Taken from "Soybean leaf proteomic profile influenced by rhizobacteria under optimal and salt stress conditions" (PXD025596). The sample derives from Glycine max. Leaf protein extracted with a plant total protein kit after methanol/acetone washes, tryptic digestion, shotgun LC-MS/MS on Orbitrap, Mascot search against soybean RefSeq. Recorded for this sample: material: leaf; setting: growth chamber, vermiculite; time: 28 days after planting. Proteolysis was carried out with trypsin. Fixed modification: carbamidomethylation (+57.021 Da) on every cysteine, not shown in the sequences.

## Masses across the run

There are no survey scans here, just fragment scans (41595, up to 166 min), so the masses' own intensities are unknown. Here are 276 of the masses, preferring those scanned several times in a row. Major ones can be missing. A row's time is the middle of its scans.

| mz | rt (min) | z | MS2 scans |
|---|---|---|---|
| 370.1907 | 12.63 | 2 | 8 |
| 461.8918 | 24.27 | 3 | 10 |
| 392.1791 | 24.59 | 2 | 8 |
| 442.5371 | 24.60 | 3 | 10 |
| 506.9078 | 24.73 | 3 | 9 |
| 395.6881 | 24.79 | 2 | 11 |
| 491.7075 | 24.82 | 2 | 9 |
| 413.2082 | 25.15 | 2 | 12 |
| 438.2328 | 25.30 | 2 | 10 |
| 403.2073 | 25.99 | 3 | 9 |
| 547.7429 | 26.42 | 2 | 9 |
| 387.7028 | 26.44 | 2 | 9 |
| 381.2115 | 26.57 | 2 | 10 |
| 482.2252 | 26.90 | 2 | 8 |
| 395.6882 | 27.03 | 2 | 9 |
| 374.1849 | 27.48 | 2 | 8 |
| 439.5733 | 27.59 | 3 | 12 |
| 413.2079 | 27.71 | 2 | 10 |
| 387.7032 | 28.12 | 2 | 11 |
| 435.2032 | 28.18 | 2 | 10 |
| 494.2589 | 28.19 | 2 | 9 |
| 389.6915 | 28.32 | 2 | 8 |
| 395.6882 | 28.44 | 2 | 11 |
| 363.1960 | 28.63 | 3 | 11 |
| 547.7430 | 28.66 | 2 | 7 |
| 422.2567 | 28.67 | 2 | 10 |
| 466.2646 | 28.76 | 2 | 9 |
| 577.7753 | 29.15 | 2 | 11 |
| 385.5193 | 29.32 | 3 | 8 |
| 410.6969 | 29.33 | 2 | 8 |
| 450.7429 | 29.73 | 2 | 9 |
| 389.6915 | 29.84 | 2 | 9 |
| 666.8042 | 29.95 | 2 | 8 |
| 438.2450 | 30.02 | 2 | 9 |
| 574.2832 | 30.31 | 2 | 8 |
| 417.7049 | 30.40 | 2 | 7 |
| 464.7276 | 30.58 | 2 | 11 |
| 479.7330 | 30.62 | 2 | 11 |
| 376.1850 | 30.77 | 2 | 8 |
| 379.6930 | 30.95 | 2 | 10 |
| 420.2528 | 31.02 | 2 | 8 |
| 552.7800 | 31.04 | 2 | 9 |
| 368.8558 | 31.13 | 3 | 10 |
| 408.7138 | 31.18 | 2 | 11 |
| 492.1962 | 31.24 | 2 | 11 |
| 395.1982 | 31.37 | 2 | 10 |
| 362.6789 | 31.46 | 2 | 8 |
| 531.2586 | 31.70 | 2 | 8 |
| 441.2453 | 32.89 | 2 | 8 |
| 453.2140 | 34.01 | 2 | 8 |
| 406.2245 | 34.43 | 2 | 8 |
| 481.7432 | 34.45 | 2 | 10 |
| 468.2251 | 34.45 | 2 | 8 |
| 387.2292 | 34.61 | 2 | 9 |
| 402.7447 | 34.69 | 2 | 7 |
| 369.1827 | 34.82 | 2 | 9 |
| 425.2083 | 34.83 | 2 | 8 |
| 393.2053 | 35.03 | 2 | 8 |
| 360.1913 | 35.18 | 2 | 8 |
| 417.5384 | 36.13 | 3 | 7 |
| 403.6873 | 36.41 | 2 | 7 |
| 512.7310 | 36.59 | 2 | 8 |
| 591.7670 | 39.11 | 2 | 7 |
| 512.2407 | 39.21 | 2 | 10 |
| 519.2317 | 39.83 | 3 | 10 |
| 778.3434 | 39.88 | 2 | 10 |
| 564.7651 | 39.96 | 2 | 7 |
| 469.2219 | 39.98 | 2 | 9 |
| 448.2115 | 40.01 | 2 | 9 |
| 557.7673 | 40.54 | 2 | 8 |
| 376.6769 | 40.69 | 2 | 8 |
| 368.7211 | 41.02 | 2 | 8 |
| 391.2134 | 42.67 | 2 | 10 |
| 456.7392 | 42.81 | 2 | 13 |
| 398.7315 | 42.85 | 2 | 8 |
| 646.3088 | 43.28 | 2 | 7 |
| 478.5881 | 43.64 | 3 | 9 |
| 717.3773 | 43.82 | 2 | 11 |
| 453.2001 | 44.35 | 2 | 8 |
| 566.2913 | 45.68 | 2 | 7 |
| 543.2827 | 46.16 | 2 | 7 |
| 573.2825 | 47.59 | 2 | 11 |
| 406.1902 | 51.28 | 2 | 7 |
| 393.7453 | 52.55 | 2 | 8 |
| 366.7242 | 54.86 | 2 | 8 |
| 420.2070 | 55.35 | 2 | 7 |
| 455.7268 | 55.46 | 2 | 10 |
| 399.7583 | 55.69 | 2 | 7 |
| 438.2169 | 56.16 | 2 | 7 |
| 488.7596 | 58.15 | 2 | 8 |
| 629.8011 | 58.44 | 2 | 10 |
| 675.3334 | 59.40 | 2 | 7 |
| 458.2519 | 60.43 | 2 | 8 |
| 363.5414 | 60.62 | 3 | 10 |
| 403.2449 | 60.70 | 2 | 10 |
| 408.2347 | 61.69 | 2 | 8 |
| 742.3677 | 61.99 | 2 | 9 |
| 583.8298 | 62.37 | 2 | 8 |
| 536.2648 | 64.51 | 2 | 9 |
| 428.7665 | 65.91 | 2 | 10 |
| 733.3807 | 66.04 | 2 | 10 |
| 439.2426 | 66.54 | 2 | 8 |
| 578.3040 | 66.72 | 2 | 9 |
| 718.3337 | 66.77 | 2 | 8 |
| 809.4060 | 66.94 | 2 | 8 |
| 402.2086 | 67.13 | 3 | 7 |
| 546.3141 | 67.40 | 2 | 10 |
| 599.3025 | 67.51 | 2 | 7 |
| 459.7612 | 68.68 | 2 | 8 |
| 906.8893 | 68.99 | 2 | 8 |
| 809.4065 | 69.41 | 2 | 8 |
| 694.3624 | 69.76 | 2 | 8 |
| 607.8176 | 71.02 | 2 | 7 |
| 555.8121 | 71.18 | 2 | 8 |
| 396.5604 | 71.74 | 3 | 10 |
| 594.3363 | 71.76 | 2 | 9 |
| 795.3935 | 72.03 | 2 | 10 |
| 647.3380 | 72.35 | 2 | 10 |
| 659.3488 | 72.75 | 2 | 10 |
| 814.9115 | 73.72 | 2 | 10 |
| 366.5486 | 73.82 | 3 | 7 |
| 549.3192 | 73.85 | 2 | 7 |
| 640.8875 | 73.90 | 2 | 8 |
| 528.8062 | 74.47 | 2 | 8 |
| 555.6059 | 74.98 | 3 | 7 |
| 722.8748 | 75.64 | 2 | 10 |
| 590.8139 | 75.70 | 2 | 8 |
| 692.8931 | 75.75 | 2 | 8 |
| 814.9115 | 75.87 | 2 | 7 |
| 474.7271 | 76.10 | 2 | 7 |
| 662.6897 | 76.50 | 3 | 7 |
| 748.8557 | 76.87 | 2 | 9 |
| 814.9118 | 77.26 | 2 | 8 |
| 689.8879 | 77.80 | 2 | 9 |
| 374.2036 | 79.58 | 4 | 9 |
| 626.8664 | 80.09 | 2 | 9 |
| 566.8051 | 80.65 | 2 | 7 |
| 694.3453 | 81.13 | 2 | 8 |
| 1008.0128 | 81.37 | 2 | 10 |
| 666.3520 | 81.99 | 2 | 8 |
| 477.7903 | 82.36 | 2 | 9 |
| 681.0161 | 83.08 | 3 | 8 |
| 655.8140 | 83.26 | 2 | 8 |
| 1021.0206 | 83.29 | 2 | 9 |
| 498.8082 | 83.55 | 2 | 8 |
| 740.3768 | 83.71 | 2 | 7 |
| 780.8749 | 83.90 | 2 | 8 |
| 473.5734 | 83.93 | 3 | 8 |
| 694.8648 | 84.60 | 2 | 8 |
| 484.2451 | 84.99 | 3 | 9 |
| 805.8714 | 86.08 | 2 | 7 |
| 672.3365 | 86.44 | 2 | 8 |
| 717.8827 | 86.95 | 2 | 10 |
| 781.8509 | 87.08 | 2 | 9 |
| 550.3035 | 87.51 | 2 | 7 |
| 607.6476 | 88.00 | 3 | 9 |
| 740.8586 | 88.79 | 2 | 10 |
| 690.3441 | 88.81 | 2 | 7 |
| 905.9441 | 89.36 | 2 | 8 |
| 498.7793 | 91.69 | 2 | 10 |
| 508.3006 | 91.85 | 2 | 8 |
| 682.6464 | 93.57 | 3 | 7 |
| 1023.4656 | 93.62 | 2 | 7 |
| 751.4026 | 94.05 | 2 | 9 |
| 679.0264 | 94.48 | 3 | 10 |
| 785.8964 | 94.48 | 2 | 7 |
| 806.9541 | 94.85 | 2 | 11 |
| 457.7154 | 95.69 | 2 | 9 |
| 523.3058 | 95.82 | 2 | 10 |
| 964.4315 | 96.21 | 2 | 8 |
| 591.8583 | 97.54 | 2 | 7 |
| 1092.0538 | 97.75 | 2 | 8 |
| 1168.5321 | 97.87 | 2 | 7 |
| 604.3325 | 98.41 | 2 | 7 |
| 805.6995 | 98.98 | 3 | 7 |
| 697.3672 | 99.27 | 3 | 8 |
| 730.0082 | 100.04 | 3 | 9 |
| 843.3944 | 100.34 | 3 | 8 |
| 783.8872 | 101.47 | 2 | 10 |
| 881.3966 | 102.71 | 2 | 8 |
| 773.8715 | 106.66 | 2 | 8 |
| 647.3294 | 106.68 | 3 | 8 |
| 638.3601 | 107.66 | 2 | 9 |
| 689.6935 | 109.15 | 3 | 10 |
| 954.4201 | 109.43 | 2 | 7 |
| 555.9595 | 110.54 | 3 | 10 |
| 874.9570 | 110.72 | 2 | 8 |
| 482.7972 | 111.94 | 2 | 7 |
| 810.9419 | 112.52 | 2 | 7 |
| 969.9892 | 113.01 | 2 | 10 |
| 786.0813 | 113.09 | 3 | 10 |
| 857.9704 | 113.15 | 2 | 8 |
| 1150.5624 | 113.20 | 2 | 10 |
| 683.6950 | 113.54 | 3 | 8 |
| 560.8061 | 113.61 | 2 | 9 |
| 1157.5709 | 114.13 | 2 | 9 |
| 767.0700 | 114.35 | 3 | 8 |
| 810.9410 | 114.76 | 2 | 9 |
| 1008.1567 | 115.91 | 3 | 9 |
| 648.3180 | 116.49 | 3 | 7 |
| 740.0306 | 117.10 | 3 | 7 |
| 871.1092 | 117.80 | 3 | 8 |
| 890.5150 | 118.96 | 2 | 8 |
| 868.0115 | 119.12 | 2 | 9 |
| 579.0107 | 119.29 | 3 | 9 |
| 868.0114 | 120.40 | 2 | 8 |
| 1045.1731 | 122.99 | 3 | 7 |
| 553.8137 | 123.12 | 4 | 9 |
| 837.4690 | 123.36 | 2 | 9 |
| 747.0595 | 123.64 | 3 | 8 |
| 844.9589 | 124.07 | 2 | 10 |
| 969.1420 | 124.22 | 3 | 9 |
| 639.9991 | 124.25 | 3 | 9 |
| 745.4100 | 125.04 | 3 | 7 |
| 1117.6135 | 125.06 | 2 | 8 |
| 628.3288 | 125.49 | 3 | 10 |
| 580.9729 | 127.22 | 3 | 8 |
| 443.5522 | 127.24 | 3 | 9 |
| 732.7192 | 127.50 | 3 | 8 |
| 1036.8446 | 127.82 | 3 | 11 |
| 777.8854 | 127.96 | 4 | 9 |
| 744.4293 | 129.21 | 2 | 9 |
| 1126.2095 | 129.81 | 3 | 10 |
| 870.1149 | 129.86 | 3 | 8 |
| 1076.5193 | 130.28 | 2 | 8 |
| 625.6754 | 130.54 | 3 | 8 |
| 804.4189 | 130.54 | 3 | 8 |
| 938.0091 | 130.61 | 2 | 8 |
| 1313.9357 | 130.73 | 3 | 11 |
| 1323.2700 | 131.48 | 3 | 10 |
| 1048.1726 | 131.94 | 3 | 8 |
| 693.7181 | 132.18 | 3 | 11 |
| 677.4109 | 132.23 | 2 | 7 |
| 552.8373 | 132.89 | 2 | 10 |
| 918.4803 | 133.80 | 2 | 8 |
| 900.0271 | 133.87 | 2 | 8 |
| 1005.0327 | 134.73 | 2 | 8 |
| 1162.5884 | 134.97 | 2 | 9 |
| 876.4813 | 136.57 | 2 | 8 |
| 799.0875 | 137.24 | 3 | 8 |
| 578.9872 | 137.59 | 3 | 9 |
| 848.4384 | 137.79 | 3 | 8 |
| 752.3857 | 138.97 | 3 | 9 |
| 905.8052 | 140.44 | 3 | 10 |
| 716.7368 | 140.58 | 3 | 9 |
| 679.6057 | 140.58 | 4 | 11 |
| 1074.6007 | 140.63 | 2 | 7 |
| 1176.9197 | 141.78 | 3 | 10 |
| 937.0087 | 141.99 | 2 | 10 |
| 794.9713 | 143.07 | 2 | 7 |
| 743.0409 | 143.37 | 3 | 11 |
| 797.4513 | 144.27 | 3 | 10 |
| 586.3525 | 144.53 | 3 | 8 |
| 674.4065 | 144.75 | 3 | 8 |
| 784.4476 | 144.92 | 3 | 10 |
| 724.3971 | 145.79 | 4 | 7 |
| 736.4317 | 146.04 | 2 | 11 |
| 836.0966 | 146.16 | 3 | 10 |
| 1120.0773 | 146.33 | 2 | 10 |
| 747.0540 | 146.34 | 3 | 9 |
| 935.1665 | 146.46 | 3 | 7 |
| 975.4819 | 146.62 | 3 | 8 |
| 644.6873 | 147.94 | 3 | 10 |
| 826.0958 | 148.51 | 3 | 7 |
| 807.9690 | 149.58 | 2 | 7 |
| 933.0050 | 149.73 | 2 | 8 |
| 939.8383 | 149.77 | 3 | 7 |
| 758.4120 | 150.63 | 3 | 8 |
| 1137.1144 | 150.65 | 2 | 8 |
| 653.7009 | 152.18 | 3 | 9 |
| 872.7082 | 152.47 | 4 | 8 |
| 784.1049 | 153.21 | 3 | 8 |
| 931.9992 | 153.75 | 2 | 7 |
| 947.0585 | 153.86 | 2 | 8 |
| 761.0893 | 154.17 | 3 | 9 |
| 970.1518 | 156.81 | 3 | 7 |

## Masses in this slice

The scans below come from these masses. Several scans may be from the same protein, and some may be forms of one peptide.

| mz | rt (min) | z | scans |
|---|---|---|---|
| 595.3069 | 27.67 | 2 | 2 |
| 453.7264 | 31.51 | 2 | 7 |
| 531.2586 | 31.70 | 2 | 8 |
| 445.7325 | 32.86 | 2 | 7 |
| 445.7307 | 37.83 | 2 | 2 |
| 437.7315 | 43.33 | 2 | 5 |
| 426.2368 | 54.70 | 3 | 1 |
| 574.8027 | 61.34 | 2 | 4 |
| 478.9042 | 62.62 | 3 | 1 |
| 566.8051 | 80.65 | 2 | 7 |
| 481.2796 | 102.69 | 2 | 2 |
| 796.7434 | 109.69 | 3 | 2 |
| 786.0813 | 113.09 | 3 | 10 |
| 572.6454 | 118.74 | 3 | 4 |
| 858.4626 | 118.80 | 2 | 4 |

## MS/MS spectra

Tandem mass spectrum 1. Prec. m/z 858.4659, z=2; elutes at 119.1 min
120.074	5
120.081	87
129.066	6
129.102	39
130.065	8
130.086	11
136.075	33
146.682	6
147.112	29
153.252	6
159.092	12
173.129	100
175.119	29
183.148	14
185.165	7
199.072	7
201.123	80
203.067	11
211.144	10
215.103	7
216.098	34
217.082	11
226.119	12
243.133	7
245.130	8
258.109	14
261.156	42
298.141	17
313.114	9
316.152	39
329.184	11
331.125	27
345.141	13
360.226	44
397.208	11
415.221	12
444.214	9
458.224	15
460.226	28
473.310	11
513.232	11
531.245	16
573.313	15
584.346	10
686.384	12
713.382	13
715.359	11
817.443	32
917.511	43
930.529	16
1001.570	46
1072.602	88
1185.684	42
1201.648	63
Fragment assignments: 147.112 y1; 261.156 y2; 360.226 y3; 473.310 y4; 817.443 y7; 930.529 y8; 1001.570 y9; 1072.602 y10; 1185.684 y11; 201.123 b2; 316.152 b3; 531.245 b5; 715.359 b7; 129.102 y1-H2O; 130.086 y1-NH3; 584.346 y5-H2O; 713.382 y6-NH3; 298.141 b3-H2O; 513.232 b5-H2O; 173.129 a2; 203.067 internal DS; 216.098 internal SQ; 243.133 internal EI; 258.109 internal QE; 313.114 internal DSQ-H2O; 329.184 internal SQI; 331.125 internal DSQ; 345.141 internal SQE; 458.224 internal LSQE
Call: SLDSQIAALSQEIVNK
Match confidence: 0.99

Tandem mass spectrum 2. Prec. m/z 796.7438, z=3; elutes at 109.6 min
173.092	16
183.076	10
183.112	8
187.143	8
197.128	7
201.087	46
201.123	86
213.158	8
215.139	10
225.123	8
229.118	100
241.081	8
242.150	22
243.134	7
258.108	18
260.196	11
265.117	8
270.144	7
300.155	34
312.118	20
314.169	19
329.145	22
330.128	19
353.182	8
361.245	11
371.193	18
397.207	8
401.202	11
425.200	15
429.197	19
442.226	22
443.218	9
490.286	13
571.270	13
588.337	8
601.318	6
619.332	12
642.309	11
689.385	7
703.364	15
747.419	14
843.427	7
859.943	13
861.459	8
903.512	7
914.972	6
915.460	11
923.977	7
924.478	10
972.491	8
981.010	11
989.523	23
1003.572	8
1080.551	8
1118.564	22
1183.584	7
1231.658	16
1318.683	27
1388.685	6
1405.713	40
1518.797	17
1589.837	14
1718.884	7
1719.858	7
Fragment assignments: 260.196 y2; 361.245 y3; 490.286 y4; 619.332 y5; 747.419 y6; 989.523 y8; 1118.564 y9; 1231.658 y10; 1318.683 y11; 1405.713 y12; 703.364 y12++; 1518.797 y13; 1589.837 y14; 1718.884 y15; 859.943 y15++; 923.977 y16++; 1080.551 y19++; 229.118 b2; 300.155 b3; 429.197 b4; 601.318 y5-H2O; 972.491 y8-NH3; 1388.685 y12-NH3; 914.972 y16-H2O++; 915.460 y16-NH3++; 201.123 a2; 401.202 a4; 173.092 internal EA-CO; 183.076 internal EA-H2O; 187.143 internal TI-CO; 197.128 internal TI-H2O; 201.087 internal EA; 215.139 internal TI; 225.123 internal EL-H2O; 242.150 internal LQ; 243.134 internal EL; 258.108 internal QE; 312.118 internal EAE-H2O; 314.169 internal AEL; 329.145 internal QEA; 330.128 internal EAE; 353.182 internal ELQ-H2O; 371.193 internal ELQ; 442.226 internal AELQ; 924.478 y16++ isotope
Call: VEAELQEALSSLENQKEETIK
Match confidence: 0.99

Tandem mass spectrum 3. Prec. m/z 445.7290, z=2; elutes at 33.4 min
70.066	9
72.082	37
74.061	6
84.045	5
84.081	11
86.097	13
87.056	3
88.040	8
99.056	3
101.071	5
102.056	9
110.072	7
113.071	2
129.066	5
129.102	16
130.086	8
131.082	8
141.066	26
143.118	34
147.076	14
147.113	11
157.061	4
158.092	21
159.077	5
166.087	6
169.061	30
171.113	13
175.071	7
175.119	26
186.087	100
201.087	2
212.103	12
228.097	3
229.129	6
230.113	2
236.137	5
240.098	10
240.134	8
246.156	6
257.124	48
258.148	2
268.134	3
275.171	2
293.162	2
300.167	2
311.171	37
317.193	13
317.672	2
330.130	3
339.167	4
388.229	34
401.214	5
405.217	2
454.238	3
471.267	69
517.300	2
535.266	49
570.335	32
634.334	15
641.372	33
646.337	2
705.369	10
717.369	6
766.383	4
Fragment assignments: 175.119 y1; 246.156 y2; 317.193 y3; 388.229 y4; 535.266 y5; 268.134 y5++; 634.334 y6; 317.672 y6++; 705.369 y7; 186.087 b2; 257.124 b3; 300.167 y3-NH3; 471.267 y5-CH4SO; 236.137 y5-CH4SO++; 570.335 y6-CH4SO; 641.372 y7-CH4SO; 169.061 b2-NH3; 240.098 b3-NH3; 339.167 b4-NH3; 158.092 a2; 229.129 a3; 143.118 internal AV-CO; 171.113 internal AV; 72.082 immonium V; 87.056 immonium N
Call: ANAVM[Oxidation]AAAR
Match confidence: 0.99

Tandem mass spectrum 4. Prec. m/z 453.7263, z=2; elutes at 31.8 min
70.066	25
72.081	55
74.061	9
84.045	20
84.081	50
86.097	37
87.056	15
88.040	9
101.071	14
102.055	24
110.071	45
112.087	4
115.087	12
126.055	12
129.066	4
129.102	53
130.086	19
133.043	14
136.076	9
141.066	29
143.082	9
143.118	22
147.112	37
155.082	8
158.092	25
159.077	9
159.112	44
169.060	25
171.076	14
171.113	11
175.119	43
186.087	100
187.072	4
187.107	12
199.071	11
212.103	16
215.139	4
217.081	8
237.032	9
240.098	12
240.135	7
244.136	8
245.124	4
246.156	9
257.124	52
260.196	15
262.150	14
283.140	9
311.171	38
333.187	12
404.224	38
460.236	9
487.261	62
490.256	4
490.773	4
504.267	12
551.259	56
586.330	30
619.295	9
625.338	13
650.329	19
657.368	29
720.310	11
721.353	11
Fragment assignments: 175.119 y1; 262.150 y2; 333.187 y3; 404.224 y4; 551.259 y5; 650.329 y6; 186.087 b2; 257.124 b3; 245.124 y2-NH3; 487.261 y5-CH4SO; 586.330 y6-CH4SO; 657.368 y7-CH4SO; 169.060 b2-NH3; 240.098 b3-NH3; 158.092 a2; 72.081 immonium V; 87.056 immonium N; 112.087 immonium R-NH3
Call: ANAVM[Oxidation]AASR
Match confidence: 0.99

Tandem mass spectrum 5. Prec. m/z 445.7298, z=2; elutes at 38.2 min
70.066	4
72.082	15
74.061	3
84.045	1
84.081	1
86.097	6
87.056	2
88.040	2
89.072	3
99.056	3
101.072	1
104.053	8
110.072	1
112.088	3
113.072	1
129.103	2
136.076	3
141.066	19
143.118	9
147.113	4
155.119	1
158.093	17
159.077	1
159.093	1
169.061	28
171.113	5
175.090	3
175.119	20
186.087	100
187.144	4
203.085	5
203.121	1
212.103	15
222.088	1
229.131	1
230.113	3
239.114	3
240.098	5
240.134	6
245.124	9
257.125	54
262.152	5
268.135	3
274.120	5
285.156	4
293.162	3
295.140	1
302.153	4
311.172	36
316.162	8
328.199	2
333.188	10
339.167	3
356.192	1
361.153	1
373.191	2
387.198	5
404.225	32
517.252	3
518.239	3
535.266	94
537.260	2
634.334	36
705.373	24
Compared with scan 4, this peptide measures about 15.99 Da lighter. Shared peaks include that scan's b2, b3, y1, y2, y3 and y4. Shifted by that mass: that scan's y5 to 535.266, y6 to 634.334.
Fragment assignments: 175.119 y1; 262.152 y2; 333.188 y3; 404.225 y4; 535.266 y5; 268.135 y5++; 634.334 y6; 705.373 y7; 186.087 b2; 257.125 b3; 356.192 b4; 245.124 y2-NH3; 316.162 y3-NH3; 387.198 y4-NH3; 517.252 y5-H2O; 518.239 y5-NH3; 169.061 b2-NH3; 239.114 b3-H2O; 240.098 b3-NH3; 339.167 b4-NH3; 158.093 a2; 229.131 a3; 328.199 a4; 141.066 internal AS-H2O; 143.118 internal AV-CO; 159.077 internal AS; 171.113 internal AV; 175.090 internal MA-CO; 203.085 internal MA; 212.103 internal AAS-H2O; 230.113 internal AAS; 274.120 internal MAA; 285.156 internal NAV; 302.153 internal AVM; 361.153 internal MAAS; 373.191 internal AVMA; 72.082 immonium V; 87.056 immonium N; 104.053 immonium M; 112.088 immonium R-NH3
Call: ANAVMAASR
Match confidence: 0.99

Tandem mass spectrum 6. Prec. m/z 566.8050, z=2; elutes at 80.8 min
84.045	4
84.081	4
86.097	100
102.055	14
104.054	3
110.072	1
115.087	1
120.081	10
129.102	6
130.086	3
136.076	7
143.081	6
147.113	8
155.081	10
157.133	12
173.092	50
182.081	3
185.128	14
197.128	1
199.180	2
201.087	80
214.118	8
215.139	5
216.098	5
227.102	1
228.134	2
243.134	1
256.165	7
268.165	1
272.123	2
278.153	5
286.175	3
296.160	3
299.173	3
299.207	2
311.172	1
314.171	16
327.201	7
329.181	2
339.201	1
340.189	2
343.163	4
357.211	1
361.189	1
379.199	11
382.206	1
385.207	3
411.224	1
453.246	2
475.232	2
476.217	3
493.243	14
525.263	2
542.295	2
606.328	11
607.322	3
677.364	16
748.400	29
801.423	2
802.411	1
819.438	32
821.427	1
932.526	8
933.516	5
Fragment assignments: 147.113 y1; 278.153 y2; 379.199 y3; 493.243 y4; 606.328 y5; 677.364 y6; 748.400 y7; 819.438 y8; 932.526 y9; 201.087 b2; 314.171 b3; 385.207 b4; 129.102 y1-H2O; 130.086 y1-NH3; 361.189 y3-H2O; 475.232 y4-H2O; 476.217 y4-NH3; 801.423 y8-H2O; 802.411 y8-NH3; 296.160 b3-H2O; 173.092 a2; 286.175 a3; 357.211 a4; 115.087 internal AA-CO; 143.081 internal AA; 157.133 internal IA-CO; 185.128 internal IA; 214.118 internal AAA; 215.139 internal EI-CO; 216.098 internal NT; 228.134 internal LN; 243.134 internal EI; 256.165 internal IAA; 299.173 internal ALN; 311.172 internal LNT-H2O; 327.201 internal IAAA; 329.181 internal LNT; 84.045 immonium E-H2O; 84.081 immonium K-NH3; 86.097 immonium L/I; 102.055 immonium E; 104.054 immonium M
Call: AEIAAALNTMK
Match confidence: 0.99

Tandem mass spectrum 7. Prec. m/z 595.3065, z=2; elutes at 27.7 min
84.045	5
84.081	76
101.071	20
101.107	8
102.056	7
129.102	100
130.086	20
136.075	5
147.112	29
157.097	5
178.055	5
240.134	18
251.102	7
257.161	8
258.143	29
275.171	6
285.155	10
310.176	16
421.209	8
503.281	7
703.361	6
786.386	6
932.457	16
Fragment assignments: 147.112 y1; 275.171 y2; 503.281 y4; 703.361 y6; 932.457 y8; 258.143 b2; 786.386 b7; 129.102 y1-H2O; 130.086 y1-NH3; 257.161 y2-H2O; 240.134 b2-H2O; 101.107 a1; 84.045 immonium E-H2O; 84.081 immonium K-NH3; 101.071 immonium Q; 102.056 immonium E
Call: KETQAEVEQK
Match confidence: 0.99

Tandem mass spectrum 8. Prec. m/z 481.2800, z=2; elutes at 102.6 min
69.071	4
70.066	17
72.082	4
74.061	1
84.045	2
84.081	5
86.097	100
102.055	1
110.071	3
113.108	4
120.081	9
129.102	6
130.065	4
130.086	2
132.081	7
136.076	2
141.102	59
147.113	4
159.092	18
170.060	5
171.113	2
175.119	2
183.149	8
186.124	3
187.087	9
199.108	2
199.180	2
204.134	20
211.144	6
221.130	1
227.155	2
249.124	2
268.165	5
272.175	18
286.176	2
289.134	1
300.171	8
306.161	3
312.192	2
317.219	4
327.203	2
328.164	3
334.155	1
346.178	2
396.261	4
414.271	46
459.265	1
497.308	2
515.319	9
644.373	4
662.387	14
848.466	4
Fragment assignments: 147.113 y1; 204.134 y2; 317.219 y3; 414.271 y4; 515.319 y5; 662.387 y6; 848.466 y7; 300.171 b2; 129.102 y1-H2O; 130.086 y1-NH3; 186.124 y2-H2O; 396.261 y4-H2O; 497.308 y5-H2O; 644.373 y6-H2O; 272.175 a2; 171.113 internal LG; 183.149 internal PL-CO; 199.108 internal TP; 211.144 internal PL; 221.130 internal FT-CO; 249.124 internal FT; 268.165 internal PLG; 306.161 internal WF-CO; 312.192 internal TPL; 328.164 internal FTP-H2O; 334.155 internal WF; 346.178 internal FTP; 70.066 immonium P; 74.061 immonium T; 84.081 immonium K-NH3; 86.097 immonium L/I; 120.081 immonium F; 159.092 immonium W
Call: IWFTPLGK
Match confidence: 0.99

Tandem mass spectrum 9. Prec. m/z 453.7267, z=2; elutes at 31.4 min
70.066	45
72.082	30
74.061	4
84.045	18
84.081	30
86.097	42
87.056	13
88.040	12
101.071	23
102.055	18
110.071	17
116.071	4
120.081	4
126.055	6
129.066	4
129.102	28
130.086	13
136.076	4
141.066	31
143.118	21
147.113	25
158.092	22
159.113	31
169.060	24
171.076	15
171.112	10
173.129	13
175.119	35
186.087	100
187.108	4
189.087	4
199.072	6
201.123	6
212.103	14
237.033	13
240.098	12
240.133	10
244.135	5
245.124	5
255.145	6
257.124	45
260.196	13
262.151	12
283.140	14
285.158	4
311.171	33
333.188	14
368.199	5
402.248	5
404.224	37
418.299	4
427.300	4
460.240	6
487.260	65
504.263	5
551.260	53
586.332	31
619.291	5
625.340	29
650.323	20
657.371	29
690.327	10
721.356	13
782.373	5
The same precursor as scan 4 and at about the same time. The peaks in common include that scan's b2, b3, y1, y2, y3, y4, y5 and y6.
Fragment assignments: 175.119 y1; 262.151 y2; 333.188 y3; 404.224 y4; 551.260 y5; 650.323 y6; 186.087 b2; 257.124 b3; 245.124 y2-NH3; 487.260 y5-CH4SO; 586.332 y6-CH4SO; 657.371 y7-CH4SO; 169.060 b2-NH3; 240.098 b3-NH3; 158.092 a2; 285.158 internal NAV; 72.082 immonium V; 87.056 immonium N
Call: ANAVM[Oxidation]AASR
Match confidence: 0.99

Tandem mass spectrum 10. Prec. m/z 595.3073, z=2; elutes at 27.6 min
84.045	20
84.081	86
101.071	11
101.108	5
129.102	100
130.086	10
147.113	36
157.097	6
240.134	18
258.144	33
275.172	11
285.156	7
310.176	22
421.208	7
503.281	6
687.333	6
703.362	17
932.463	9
Same precursor as scan 7 and at about the same time. Shared peaks include scan 7's b2, y1, y2, y4, y6 and y8.
Fragment assignments: 147.113 y1; 275.172 y2; 503.281 y4; 703.362 y6; 932.463 y8; 258.144 b2; 687.333 b6; 129.102 y1-H2O; 130.086 y1-NH3; 240.134 b2-H2O; 101.108 a1; 84.045 immonium E-H2O; 84.081 immonium K-NH3; 101.071 immonium Q
Call: KETQAEVEQK
Match confidence: 0.99

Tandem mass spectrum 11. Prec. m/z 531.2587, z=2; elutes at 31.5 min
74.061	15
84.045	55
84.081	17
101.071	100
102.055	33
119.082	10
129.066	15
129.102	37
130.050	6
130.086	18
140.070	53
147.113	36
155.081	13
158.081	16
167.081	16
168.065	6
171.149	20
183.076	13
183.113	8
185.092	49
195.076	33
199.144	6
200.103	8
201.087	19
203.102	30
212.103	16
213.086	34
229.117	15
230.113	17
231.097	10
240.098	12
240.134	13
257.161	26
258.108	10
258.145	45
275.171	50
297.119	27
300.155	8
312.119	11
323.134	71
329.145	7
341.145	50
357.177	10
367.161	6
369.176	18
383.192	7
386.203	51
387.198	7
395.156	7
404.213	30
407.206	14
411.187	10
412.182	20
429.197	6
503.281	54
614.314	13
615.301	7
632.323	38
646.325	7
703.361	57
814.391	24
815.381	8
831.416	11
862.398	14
Relative to scan 7, the neutral mass is about 128.10 Da lighter. The peaks in common include that scan's y1, y2, y4 and y6.
Fragment assignments: 147.113 y1; 275.171 y2; 404.213 y3; 503.281 y4; 632.323 y5; 703.361 y6; 831.416 y7; 231.097 b2; 129.102 y1-H2O; 130.086 y1-NH3; 257.161 y2-H2O; 258.145 y2-NH3; 386.203 y3-H2O; 614.314 y5-H2O; 615.301 y5-NH3; 814.391 y7-NH3; 407.206 y7-H2O++; 213.086 b2-H2O; 341.145 b3-H2O; 412.182 b4-H2O; 102.055 a1; 203.102 a2; 183.076 internal AE-H2O; 200.103 internal QA; 201.087 internal AE; 212.103 internal TQ-H2O; 229.117 internal EV; 230.113 internal TQ; 240.098 internal EQ-H2O; 258.108 internal EQ; 300.155 internal AEV; 329.145 internal QAE; 357.177 internal VEQ; 429.197 internal AEVE; 74.061 immonium T; 84.045 immonium E-H2O; 84.081 immonium K-NH3; 101.071 immonium Q
Call: ETQAEVEQK
Match confidence: 0.99

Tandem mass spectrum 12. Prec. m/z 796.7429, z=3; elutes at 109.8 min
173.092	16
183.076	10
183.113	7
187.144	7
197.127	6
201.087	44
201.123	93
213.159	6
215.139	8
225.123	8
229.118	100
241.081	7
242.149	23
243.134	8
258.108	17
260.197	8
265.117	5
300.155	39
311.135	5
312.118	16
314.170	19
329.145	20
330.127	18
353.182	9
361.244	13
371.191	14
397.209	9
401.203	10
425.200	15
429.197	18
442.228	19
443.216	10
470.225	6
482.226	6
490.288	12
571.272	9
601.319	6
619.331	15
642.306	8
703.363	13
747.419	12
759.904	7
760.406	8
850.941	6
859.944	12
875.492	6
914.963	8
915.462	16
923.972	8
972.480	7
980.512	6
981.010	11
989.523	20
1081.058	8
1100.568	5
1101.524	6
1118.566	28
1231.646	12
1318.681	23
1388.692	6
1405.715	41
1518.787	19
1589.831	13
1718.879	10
Same precursor as scan 2 and at about the same time. Recurring here: scan 2's y11, y12, y12++, y13, y14, y15, y15++ and y16++.
Fragment assignments: 260.197 y2; 361.244 y3; 490.288 y4; 619.331 y5; 747.419 y6; 989.523 y8; 1118.566 y9; 1231.646 y10; 1318.681 y11; 1405.715 y12; 703.363 y12++; 1518.787 y13; 759.904 y13++; 1589.831 y14; 1718.879 y15; 859.944 y15++; 923.972 y16++; 980.512 y17++; 229.118 b2; 300.155 b3; 429.197 b4; 601.319 y5-H2O; 1100.568 y9-H2O; 1388.692 y12-NH3; 850.941 y15-H2O++; 914.963 y16-H2O++; 915.462 y16-NH3++; 201.123 a2; 401.203 a4; 173.092 internal EA-CO; 183.076 internal EA-H2O; 187.144 internal TI-CO; 197.127 internal TI-H2O; 201.087 internal EA; 215.139 internal TI; 225.123 internal EL-H2O; 242.149 internal LQ; 243.134 internal EL; 258.108 internal QE; 311.135 internal QEA-H2O; 312.118 internal EAE-H2O; 314.170 internal AEL; 329.145 internal QEA; 330.127 internal EAE; 353.182 internal ELQ-H2O; 371.191 internal ELQ; 442.228 internal AELQ; 443.216 internal EAEL; 760.406 y13++ isotope; 981.010 y17++ isotope
Call: VEAELQEALSSLENQKEETIK
Match confidence: 0.99

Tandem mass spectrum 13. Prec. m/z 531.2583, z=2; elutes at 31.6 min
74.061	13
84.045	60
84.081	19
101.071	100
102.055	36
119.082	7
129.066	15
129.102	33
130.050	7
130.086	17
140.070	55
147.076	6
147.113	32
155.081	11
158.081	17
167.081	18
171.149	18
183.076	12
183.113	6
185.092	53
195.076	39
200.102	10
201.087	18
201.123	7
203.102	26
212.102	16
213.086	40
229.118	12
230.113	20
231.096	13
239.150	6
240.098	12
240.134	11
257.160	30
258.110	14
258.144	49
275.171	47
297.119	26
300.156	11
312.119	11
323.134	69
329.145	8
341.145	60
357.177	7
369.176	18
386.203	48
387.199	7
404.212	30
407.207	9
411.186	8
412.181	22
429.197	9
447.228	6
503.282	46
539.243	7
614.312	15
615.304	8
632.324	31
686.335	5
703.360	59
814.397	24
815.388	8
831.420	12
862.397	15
Same precursor as scan 11 and at about the same time. Recurring here: scan 11's b2, y1, y2, y3, y4, y5, y6 and y7.
Fragment assignments: 147.113 y1; 275.171 y2; 404.212 y3; 503.282 y4; 632.324 y5; 703.360 y6; 831.420 y7; 231.096 b2; 129.102 y1-H2O; 130.086 y1-NH3; 257.160 y2-H2O; 258.144 y2-NH3; 386.203 y3-H2O; 614.312 y5-H2O; 686.335 y6-NH3; 814.397 y7-NH3; 407.207 y7-H2O++; 213.086 b2-H2O; 341.145 b3-H2O; 412.181 b4-H2O; 102.055 a1; 203.102 a2; 183.076 internal AE-H2O; 200.102 internal QA; 201.087 internal AE; 201.123 internal EV-CO; 212.102 internal TQ-H2O; 229.118 internal EV; 230.113 internal TQ; 240.098 internal EQ-H2O; 258.110 internal EQ; 300.156 internal AEV; 329.145 internal QAE; 357.177 internal VEQ; 429.197 internal AEVE; 74.061 immonium T; 84.045 immonium E-H2O; 84.081 immonium K-NH3; 101.071 immonium Q
Call: ETQAEVEQK
Match confidence: 0.99

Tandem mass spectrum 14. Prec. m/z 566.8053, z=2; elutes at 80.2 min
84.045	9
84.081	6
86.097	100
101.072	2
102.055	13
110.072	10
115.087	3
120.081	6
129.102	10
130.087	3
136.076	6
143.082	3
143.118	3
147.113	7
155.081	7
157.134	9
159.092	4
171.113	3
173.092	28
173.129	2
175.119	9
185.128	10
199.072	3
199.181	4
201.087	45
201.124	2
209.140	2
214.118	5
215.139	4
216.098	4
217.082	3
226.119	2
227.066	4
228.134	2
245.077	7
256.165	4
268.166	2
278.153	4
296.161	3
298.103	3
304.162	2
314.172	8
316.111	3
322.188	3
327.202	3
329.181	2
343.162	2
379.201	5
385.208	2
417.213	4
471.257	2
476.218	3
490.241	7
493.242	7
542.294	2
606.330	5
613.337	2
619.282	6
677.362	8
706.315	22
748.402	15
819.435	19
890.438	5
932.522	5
Same precursor as scan 6. Shared peaks include scan 6's y2, y3, y4, y5, y6, y7, y8 and y9.
Fragment assignments: 147.113 y1; 278.153 y2; 379.201 y3; 493.242 y4; 606.330 y5; 677.362 y6; 748.402 y7; 819.435 y8; 932.522 y9; 201.087 b2; 314.172 b3; 385.208 b4; 129.102 y1-H2O; 130.087 y1-NH3; 476.218 y4-NH3; 296.161 b3-H2O; 173.092 a2; 115.087 internal AA-CO; 143.082 internal AA; 157.134 internal IA-CO; 185.128 internal IA; 214.118 internal AAA; 216.098 internal NT; 228.134 internal LN; 256.165 internal IAA; 327.202 internal IAAA; 329.181 internal LNT; 84.045 immonium E-H2O; 84.081 immonium K-NH3; 86.097 immonium L/I; 102.055 immonium E
Call: AEIAAALNTMK
Match confidence: 0.99

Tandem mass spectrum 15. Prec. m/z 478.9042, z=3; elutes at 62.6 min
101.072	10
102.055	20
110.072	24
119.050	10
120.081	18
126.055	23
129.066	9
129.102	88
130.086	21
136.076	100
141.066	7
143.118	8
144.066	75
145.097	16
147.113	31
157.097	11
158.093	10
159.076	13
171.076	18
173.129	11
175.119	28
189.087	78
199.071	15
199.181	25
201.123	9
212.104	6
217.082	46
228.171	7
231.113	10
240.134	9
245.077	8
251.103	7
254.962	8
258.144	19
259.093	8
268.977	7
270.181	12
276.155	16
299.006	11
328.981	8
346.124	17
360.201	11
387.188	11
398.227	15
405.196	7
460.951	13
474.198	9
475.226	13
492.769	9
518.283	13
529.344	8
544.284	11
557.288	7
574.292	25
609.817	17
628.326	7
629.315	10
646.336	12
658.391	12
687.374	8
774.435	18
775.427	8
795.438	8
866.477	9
Fragment assignments: 147.113 y1; 276.155 y2; 405.196 y3; 518.283 y4; 646.336 y5; 774.435 y6; 609.817 y10++; 217.082 b2; 129.102 y1-H2O; 130.086 y1-NH3; 258.144 y2-H2O; 387.188 y3-H2O; 628.326 y5-H2O; 629.315 y5-NH3; 492.769 y8-H2O++; 557.288 y9-H2O++; 199.071 b2-H2O; 189.087 a2; 346.124 internal SEE; 101.072 immonium Q; 102.055 immonium E
Call: DTSEEVKQLEEK
Match confidence: 0.99

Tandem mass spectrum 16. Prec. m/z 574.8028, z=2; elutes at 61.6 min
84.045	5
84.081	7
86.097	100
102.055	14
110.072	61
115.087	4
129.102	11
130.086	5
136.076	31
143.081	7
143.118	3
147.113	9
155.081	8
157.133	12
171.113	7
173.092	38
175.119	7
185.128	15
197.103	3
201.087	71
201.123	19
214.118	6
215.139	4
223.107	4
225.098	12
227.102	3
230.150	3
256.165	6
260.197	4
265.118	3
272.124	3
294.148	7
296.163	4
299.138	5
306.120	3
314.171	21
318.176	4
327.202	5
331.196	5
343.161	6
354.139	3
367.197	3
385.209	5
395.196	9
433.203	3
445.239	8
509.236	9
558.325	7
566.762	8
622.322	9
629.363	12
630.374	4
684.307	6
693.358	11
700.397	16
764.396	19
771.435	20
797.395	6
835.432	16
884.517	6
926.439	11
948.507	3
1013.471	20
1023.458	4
Relative to scan 14, the neutral mass is about 16.00 Da heavier. The peaks in common include that scan's b2, b3, b4 and y1. Moved by the same mass: that scan's y2 to 294.148, y3 to 395.196, y4 to 509.236, y5 to 622.322, y6 to 693.358.
Fragment assignments: 147.113 y1; 294.148 y2; 395.196 y3; 509.236 y4; 622.322 y5; 693.358 y6; 764.396 y7; 835.432 y8; 201.087 b2; 314.171 b3; 385.209 b4; 129.102 y1-H2O; 130.086 y1-NH3; 230.150 y2-CH4SO; 331.196 y3-CH4SO; 445.239 y4-CH4SO; 558.325 y5-CH4SO; 629.363 y6-CH4SO; 700.397 y7-CH4SO; 771.435 y8-CH4SO; 884.517 y9-CH4SO; 296.163 b3-H2O; 367.197 b4-H2O; 173.092 a2; 115.087 internal AA-CO; 143.081 internal AA; 157.133 internal IA-CO; 185.128 internal IA; 214.118 internal AAA; 256.165 internal IAA; 327.202 internal IAAA; 84.045 immonium E-H2O; 84.081 immonium K-NH3; 86.097 immonium L/I; 102.055 immonium E
Call: AEIAAALNTM[Oxidation]K
Match confidence: 0.99
Looks chimeric with: HSELSAYMGR, 2+, precursor 575.77. Ions: 175.119 y1; 225.098 b2; 354.139 b3; 797.395 y7; 926.439 y8; 1013.471 y9

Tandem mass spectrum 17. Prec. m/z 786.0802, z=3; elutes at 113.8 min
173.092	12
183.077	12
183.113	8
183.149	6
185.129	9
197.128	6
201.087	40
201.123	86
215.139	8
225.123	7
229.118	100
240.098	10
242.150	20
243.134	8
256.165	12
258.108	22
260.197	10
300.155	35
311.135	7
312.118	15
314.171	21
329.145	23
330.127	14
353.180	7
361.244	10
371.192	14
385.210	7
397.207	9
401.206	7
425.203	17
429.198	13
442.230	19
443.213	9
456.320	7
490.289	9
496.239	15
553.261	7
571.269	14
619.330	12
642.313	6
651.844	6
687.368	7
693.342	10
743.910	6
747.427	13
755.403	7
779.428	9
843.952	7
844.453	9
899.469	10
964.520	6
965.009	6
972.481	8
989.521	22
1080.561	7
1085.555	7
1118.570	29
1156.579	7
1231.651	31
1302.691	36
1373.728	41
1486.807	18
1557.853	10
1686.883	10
Fragment assignments: 260.197 y2; 361.244 y3; 490.289 y4; 619.330 y5; 747.427 y6; 989.521 y8; 1118.570 y9; 1231.651 y10; 1302.691 y11; 651.844 y11++; 1373.728 y12; 687.368 y12++; 1486.807 y13; 743.910 y13++; 1557.853 y14; 779.428 y14++; 1686.883 y15; 843.952 y15++; 964.520 y17++; 229.118 b2; 300.155 b3; 429.198 b4; 899.469 y16-NH3++; 201.123 a2; 401.206 a4; 173.092 internal EA-CO; 183.077 internal EA-H2O; 185.129 internal AL; 197.128 internal TI-H2O; 201.087 internal EA; 215.139 internal TI; 225.123 internal EL-H2O; 240.098 internal QE-H2O; 242.150 internal LQ; 243.134 internal EL; 256.165 internal ALA; 258.108 internal QE; 311.135 internal QEA-H2O; 312.118 internal EAE-H2O; 314.171 internal AEL; 329.145 internal QEA; 330.127 internal EAE; 353.180 internal ELQ-H2O; 371.192 internal ELQ; 385.210 internal EALA; 442.230 internal AELQ; 443.213 internal EAEL; 844.453 y15++ isotope
Call: VEAELQEALAALENQKEETIK
Match confidence: 0.99

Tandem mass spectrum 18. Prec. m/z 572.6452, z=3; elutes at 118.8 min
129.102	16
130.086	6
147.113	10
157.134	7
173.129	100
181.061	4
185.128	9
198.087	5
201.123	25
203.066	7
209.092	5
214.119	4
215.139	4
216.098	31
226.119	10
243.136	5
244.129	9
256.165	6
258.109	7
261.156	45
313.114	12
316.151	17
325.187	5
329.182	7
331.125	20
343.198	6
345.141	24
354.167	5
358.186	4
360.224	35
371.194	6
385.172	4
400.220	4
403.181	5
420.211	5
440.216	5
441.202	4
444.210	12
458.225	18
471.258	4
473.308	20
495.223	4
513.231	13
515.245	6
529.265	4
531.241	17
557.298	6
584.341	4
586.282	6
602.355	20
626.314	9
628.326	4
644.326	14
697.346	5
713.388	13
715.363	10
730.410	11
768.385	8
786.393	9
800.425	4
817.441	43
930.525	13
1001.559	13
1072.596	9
Same neutral mass as scan 1, in a different charge state and at about the same time. The peaks in common include scan 1's y1, y2, y3, y4, y7, y8, y9 and y10.
Fragment assignments: 147.113 y1; 261.156 y2; 360.224 y3; 473.308 y4; 602.355 y5; 730.410 y6; 817.441 y7; 930.525 y8; 1001.559 y9; 1072.596 y10; 201.123 b2; 316.151 b3; 403.181 b4; 531.241 b5; 644.326 b6; 715.363 b7; 786.393 b8; 129.102 y1-H2O; 130.086 y1-NH3; 244.129 y2-NH3; 343.198 y3-NH3; 584.341 y5-H2O; 713.388 y6-NH3; 400.220 y7-H2O++; 385.172 b4-H2O; 513.231 b5-H2O; 626.314 b6-H2O; 697.346 b7-H2O; 768.385 b8-H2O; 173.129 a2; 157.134 internal IA-CO; 185.128 internal IA; 198.087 internal SQ-H2O; 203.066 internal DS; 214.119 internal VN; 215.139 internal EI-CO; 216.098 internal SQ; 243.136 internal EI; 256.165 internal IAA; 258.109 internal QE; 313.114 internal DSQ-H2O; 329.182 internal SQI; 331.125 internal DSQ; 345.141 internal SQE; 371.194 internal QEI; 444.210 internal LDSQ; 458.225 internal LSQE
Call: SLDSQIAALSQEIVNK
Match confidence: 0.99

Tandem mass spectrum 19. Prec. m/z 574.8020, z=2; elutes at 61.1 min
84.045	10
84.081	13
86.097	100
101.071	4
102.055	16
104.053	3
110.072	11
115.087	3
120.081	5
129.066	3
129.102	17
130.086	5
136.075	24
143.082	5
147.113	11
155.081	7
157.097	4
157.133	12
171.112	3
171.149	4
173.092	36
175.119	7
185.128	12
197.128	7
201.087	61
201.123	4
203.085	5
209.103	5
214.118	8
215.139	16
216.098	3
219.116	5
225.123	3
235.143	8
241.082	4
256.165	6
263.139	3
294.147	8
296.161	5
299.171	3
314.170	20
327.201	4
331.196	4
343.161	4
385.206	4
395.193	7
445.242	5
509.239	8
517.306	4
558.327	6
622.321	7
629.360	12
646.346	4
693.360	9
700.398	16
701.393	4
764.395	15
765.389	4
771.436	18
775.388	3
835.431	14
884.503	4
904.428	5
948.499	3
The same precursor as scan 16 and at about the same time. Shared peaks include that scan's y1, y2, y3, y4, y5, y6, y7 and y8.
Fragment assignments: 147.113 y1; 294.147 y2; 395.193 y3; 509.239 y4; 622.321 y5; 693.360 y6; 764.395 y7; 835.431 y8; 201.087 b2; 314.170 b3; 385.206 b4; 129.102 y1-H2O; 130.086 y1-NH3; 331.196 y3-CH4SO; 445.242 y4-CH4SO; 558.327 y5-CH4SO; 629.360 y6-CH4SO; 700.398 y7-CH4SO; 771.436 y8-CH4SO; 296.161 b3-H2O; 173.092 a2; 115.087 internal AA-CO; 143.082 internal AA; 157.133 internal IA-CO; 185.128 internal IA; 214.118 internal AAA; 216.098 internal NT; 256.165 internal IAA; 299.171 internal ALN; 327.201 internal IAAA; 84.045 immonium E-H2O; 84.081 immonium K-NH3; 86.097 immonium L/I; 102.055 immonium E; 104.053 immonium M
Call: AEIAAALNTM[Oxidation]K
Match confidence: 0.99

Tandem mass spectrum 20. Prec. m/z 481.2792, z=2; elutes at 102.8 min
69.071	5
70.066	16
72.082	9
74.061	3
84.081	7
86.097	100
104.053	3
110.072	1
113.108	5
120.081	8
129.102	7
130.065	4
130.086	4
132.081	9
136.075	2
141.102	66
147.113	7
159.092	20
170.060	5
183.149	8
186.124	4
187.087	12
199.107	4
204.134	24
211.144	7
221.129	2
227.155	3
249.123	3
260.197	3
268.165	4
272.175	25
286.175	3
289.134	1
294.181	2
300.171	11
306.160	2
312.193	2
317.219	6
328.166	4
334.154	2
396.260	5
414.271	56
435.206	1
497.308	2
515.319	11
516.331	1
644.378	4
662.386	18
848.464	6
Same precursor as scan 8 and at about the same time. Shared peaks include scan 8's b2, y1, y2, y3, y4, y5, y6 and y7.
Fragment assignments: 147.113 y1; 204.134 y2; 317.219 y3; 414.271 y4; 515.319 y5; 662.386 y6; 848.464 y7; 300.171 b2; 129.102 y1-H2O; 130.086 y1-NH3; 186.124 y2-H2O; 396.260 y4-H2O; 497.308 y5-H2O; 644.378 y6-H2O; 272.175 a2; 183.149 internal PL-CO; 199.107 internal TP; 211.144 internal PL; 221.129 internal FT-CO; 249.123 internal FT; 268.165 internal PLG; 294.181 internal TPL-H2O; 306.160 internal WF-CO; 312.193 internal TPL; 334.154 internal WF; 435.206 internal WFT; 70.066 immonium P; 74.061 immonium T; 84.081 immonium K-NH3; 86.097 immonium L/I; 120.081 immonium F; 159.092 immonium W
Call: IWFTPLGK
Match confidence: 0.99

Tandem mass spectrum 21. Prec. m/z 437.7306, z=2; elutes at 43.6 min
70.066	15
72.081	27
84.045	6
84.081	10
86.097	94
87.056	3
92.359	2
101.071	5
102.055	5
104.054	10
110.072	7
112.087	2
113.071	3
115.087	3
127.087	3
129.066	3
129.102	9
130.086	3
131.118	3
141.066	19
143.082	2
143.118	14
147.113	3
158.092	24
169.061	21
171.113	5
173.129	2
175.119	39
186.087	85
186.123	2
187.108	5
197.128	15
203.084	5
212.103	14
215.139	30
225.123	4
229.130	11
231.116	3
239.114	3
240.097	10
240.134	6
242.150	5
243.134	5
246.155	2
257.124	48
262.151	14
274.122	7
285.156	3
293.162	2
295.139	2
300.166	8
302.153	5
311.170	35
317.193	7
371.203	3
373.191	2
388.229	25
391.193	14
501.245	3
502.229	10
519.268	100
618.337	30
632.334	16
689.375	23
Against scan 3, the neutral mass is about 16.00 Da lighter. The peaks in common include scan 3's b2, b3, y1, y2, y3 and y4. Shifted by that mass: that scan's y5 to 519.268, y6 to 618.337, y7 to 689.375.
Fragment assignments: 175.119 y1; 246.155 y2; 317.193 y3; 388.229 y4; 519.268 y5; 618.337 y6; 689.375 y7; 186.087 b2; 257.124 b3; 300.166 y3-NH3; 371.203 y4-NH3; 169.061 b2-NH3; 239.114 b3-H2O; 240.097 b3-NH3; 158.092 a2; 229.130 a3; 115.087 internal AA-CO; 143.082 internal AA; 143.118 internal AV-CO; 171.113 internal AV; 203.084 internal MA; 231.116 internal VM; 274.122 internal MAA; 285.156 internal NAV; 302.153 internal AVM; 373.191 internal AVMA; 72.081 immonium V; 87.056 immonium N; 104.054 immonium M; 112.087 immonium R-NH3
Call: ANAVMAAAR
Match confidence: 0.99

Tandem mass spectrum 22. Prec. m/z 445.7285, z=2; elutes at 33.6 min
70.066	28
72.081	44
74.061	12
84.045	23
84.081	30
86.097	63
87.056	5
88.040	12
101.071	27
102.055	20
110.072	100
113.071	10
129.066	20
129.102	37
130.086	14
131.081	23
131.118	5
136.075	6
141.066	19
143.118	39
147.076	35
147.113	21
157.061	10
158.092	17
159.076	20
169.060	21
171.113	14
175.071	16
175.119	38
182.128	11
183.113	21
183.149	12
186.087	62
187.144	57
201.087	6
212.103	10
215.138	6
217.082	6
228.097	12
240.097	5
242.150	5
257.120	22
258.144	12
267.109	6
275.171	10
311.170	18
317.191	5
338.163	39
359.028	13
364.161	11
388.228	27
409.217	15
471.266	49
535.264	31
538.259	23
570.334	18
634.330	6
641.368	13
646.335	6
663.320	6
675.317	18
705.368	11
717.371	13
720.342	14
Same precursor as scan 3 and at about the same time. The peaks in common include scan 3's b2, b3, y1, y3, y4, y5, y6 and y7.
Fragment assignments: 175.119 y1; 317.191 y3; 388.228 y4; 535.264 y5; 634.330 y6; 705.368 y7; 186.087 b2; 257.120 b3; 471.266 y5-CH4SO; 570.334 y6-CH4SO; 641.368 y7-CH4SO; 169.060 b2-NH3; 240.097 b3-NH3; 158.092 a2; 72.081 immonium V; 87.056 immonium N
Call: ANAVM[Oxidation]AAAR
Match confidence: 0.99

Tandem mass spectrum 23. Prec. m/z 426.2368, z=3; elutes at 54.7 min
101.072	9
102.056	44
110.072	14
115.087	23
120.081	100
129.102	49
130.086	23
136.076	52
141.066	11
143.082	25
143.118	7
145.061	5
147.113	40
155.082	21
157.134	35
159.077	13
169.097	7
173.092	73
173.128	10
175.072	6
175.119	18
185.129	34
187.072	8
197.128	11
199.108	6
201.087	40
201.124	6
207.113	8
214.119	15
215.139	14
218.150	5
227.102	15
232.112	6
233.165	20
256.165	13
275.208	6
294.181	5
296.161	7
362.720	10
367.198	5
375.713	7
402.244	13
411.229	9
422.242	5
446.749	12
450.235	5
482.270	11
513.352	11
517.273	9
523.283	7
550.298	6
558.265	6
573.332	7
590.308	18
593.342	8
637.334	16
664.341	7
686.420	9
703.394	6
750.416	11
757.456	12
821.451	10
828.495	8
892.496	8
Against scan 16, this peptide measures about 128.10 Da heavier. Shared peaks include that scan's b2 and y1. Shifted by that mass: scan 16's y2 to 422.242 (y3 here), y3 to 523.283 (y4 here), y4 to 637.334 (y5 here), y5 to 750.416 (y6 here), y6 to 821.451 (y7 here).
Fragment assignments: 147.113 y1; 275.208 y2; 422.242 y3; 523.283 y4; 637.334 y5; 750.416 y6; 375.713 y6++; 821.451 y7; 411.229 y7++; 892.496 y8; 446.749 y8++; 482.270 y9++; 201.087 b2; 129.102 y1-H2O; 130.086 y1-NH3; 573.332 y5-CH4SO; 686.420 y6-CH4SO; 757.456 y7-CH4SO; 828.495 y8-CH4SO; 296.161 b3-H2O; 367.198 b4-H2O; 173.092 a2; 214.119 internal AAA; 256.165 internal IAA; 102.056 immonium E
Call: AEIAAALNTM[Oxidation]KK
Match confidence: 0.99

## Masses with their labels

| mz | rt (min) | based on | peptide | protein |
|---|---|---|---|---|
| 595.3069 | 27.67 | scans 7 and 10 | KETQAEVEQK | ATP synthase subunit b', chloroplastic (C6T308) |
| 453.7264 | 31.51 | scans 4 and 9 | ANAVM[Oxidation]AASR | a variant or close relative of ATP synthase subunit b', chloroplastic (C6T308) |
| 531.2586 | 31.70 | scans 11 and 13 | ETQAEVEQK | ATP synthase subunit b', chloroplastic (C6T308) |
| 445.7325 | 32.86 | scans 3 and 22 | ANAVM[Oxidation]AAAR | ATP synthase subunit b', chloroplastic (C6T308) |
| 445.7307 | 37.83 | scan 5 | ANAVMAASR | a variant or close relative of ATP synthase subunit b', chloroplastic (C6T308) |
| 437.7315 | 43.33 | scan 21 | ANAVMAAAR | ATP synthase subunit b', chloroplastic (C6T308) |
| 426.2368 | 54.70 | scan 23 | AEIAAALNTM[Oxidation]KK | ATP synthase subunit b', chloroplastic (C6T308) |
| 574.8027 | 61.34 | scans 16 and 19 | AEIAAALNTM[Oxidation]K | ATP synthase subunit b', chloroplastic (C6T308) |
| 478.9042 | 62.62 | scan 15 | DTSEEVKQLEEK | ATP synthase subunit b', chloroplastic (C6T308) |
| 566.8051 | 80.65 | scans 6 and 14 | AEIAAALNTMK | ATP synthase subunit b', chloroplastic (C6T308) |
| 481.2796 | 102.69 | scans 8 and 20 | IWFTPLGK | ATP synthase subunit b', chloroplastic (C6T308) |
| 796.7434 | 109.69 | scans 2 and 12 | VEAELQEALSSLENQKEETIK | ATP synthase subunit b', chloroplastic (C6T308) |
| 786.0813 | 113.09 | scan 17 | VEAELQEALAALENQKEETIK | a variant or close relative of ATP synthase subunit b', chloroplastic (C6T308) |
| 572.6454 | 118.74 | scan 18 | SLDSQIAALSQEIVNK | ATP synthase subunit b', chloroplastic (C6T308) |
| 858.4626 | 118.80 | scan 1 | SLDSQIAALSQEIVNK | ATP synthase subunit b', chloroplastic (C6T308) |

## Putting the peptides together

- Scans 1, 2, 3, 4, 5, 6, 7, 8, 9, 10, 11, 12, 13, 14, 15, 16, 17, 18, 19, 20, 21, 22 and 23: 11 peptides of ATP synthase subunit b', chloroplastic (LOC100527009, C6T308) or of its close relatives.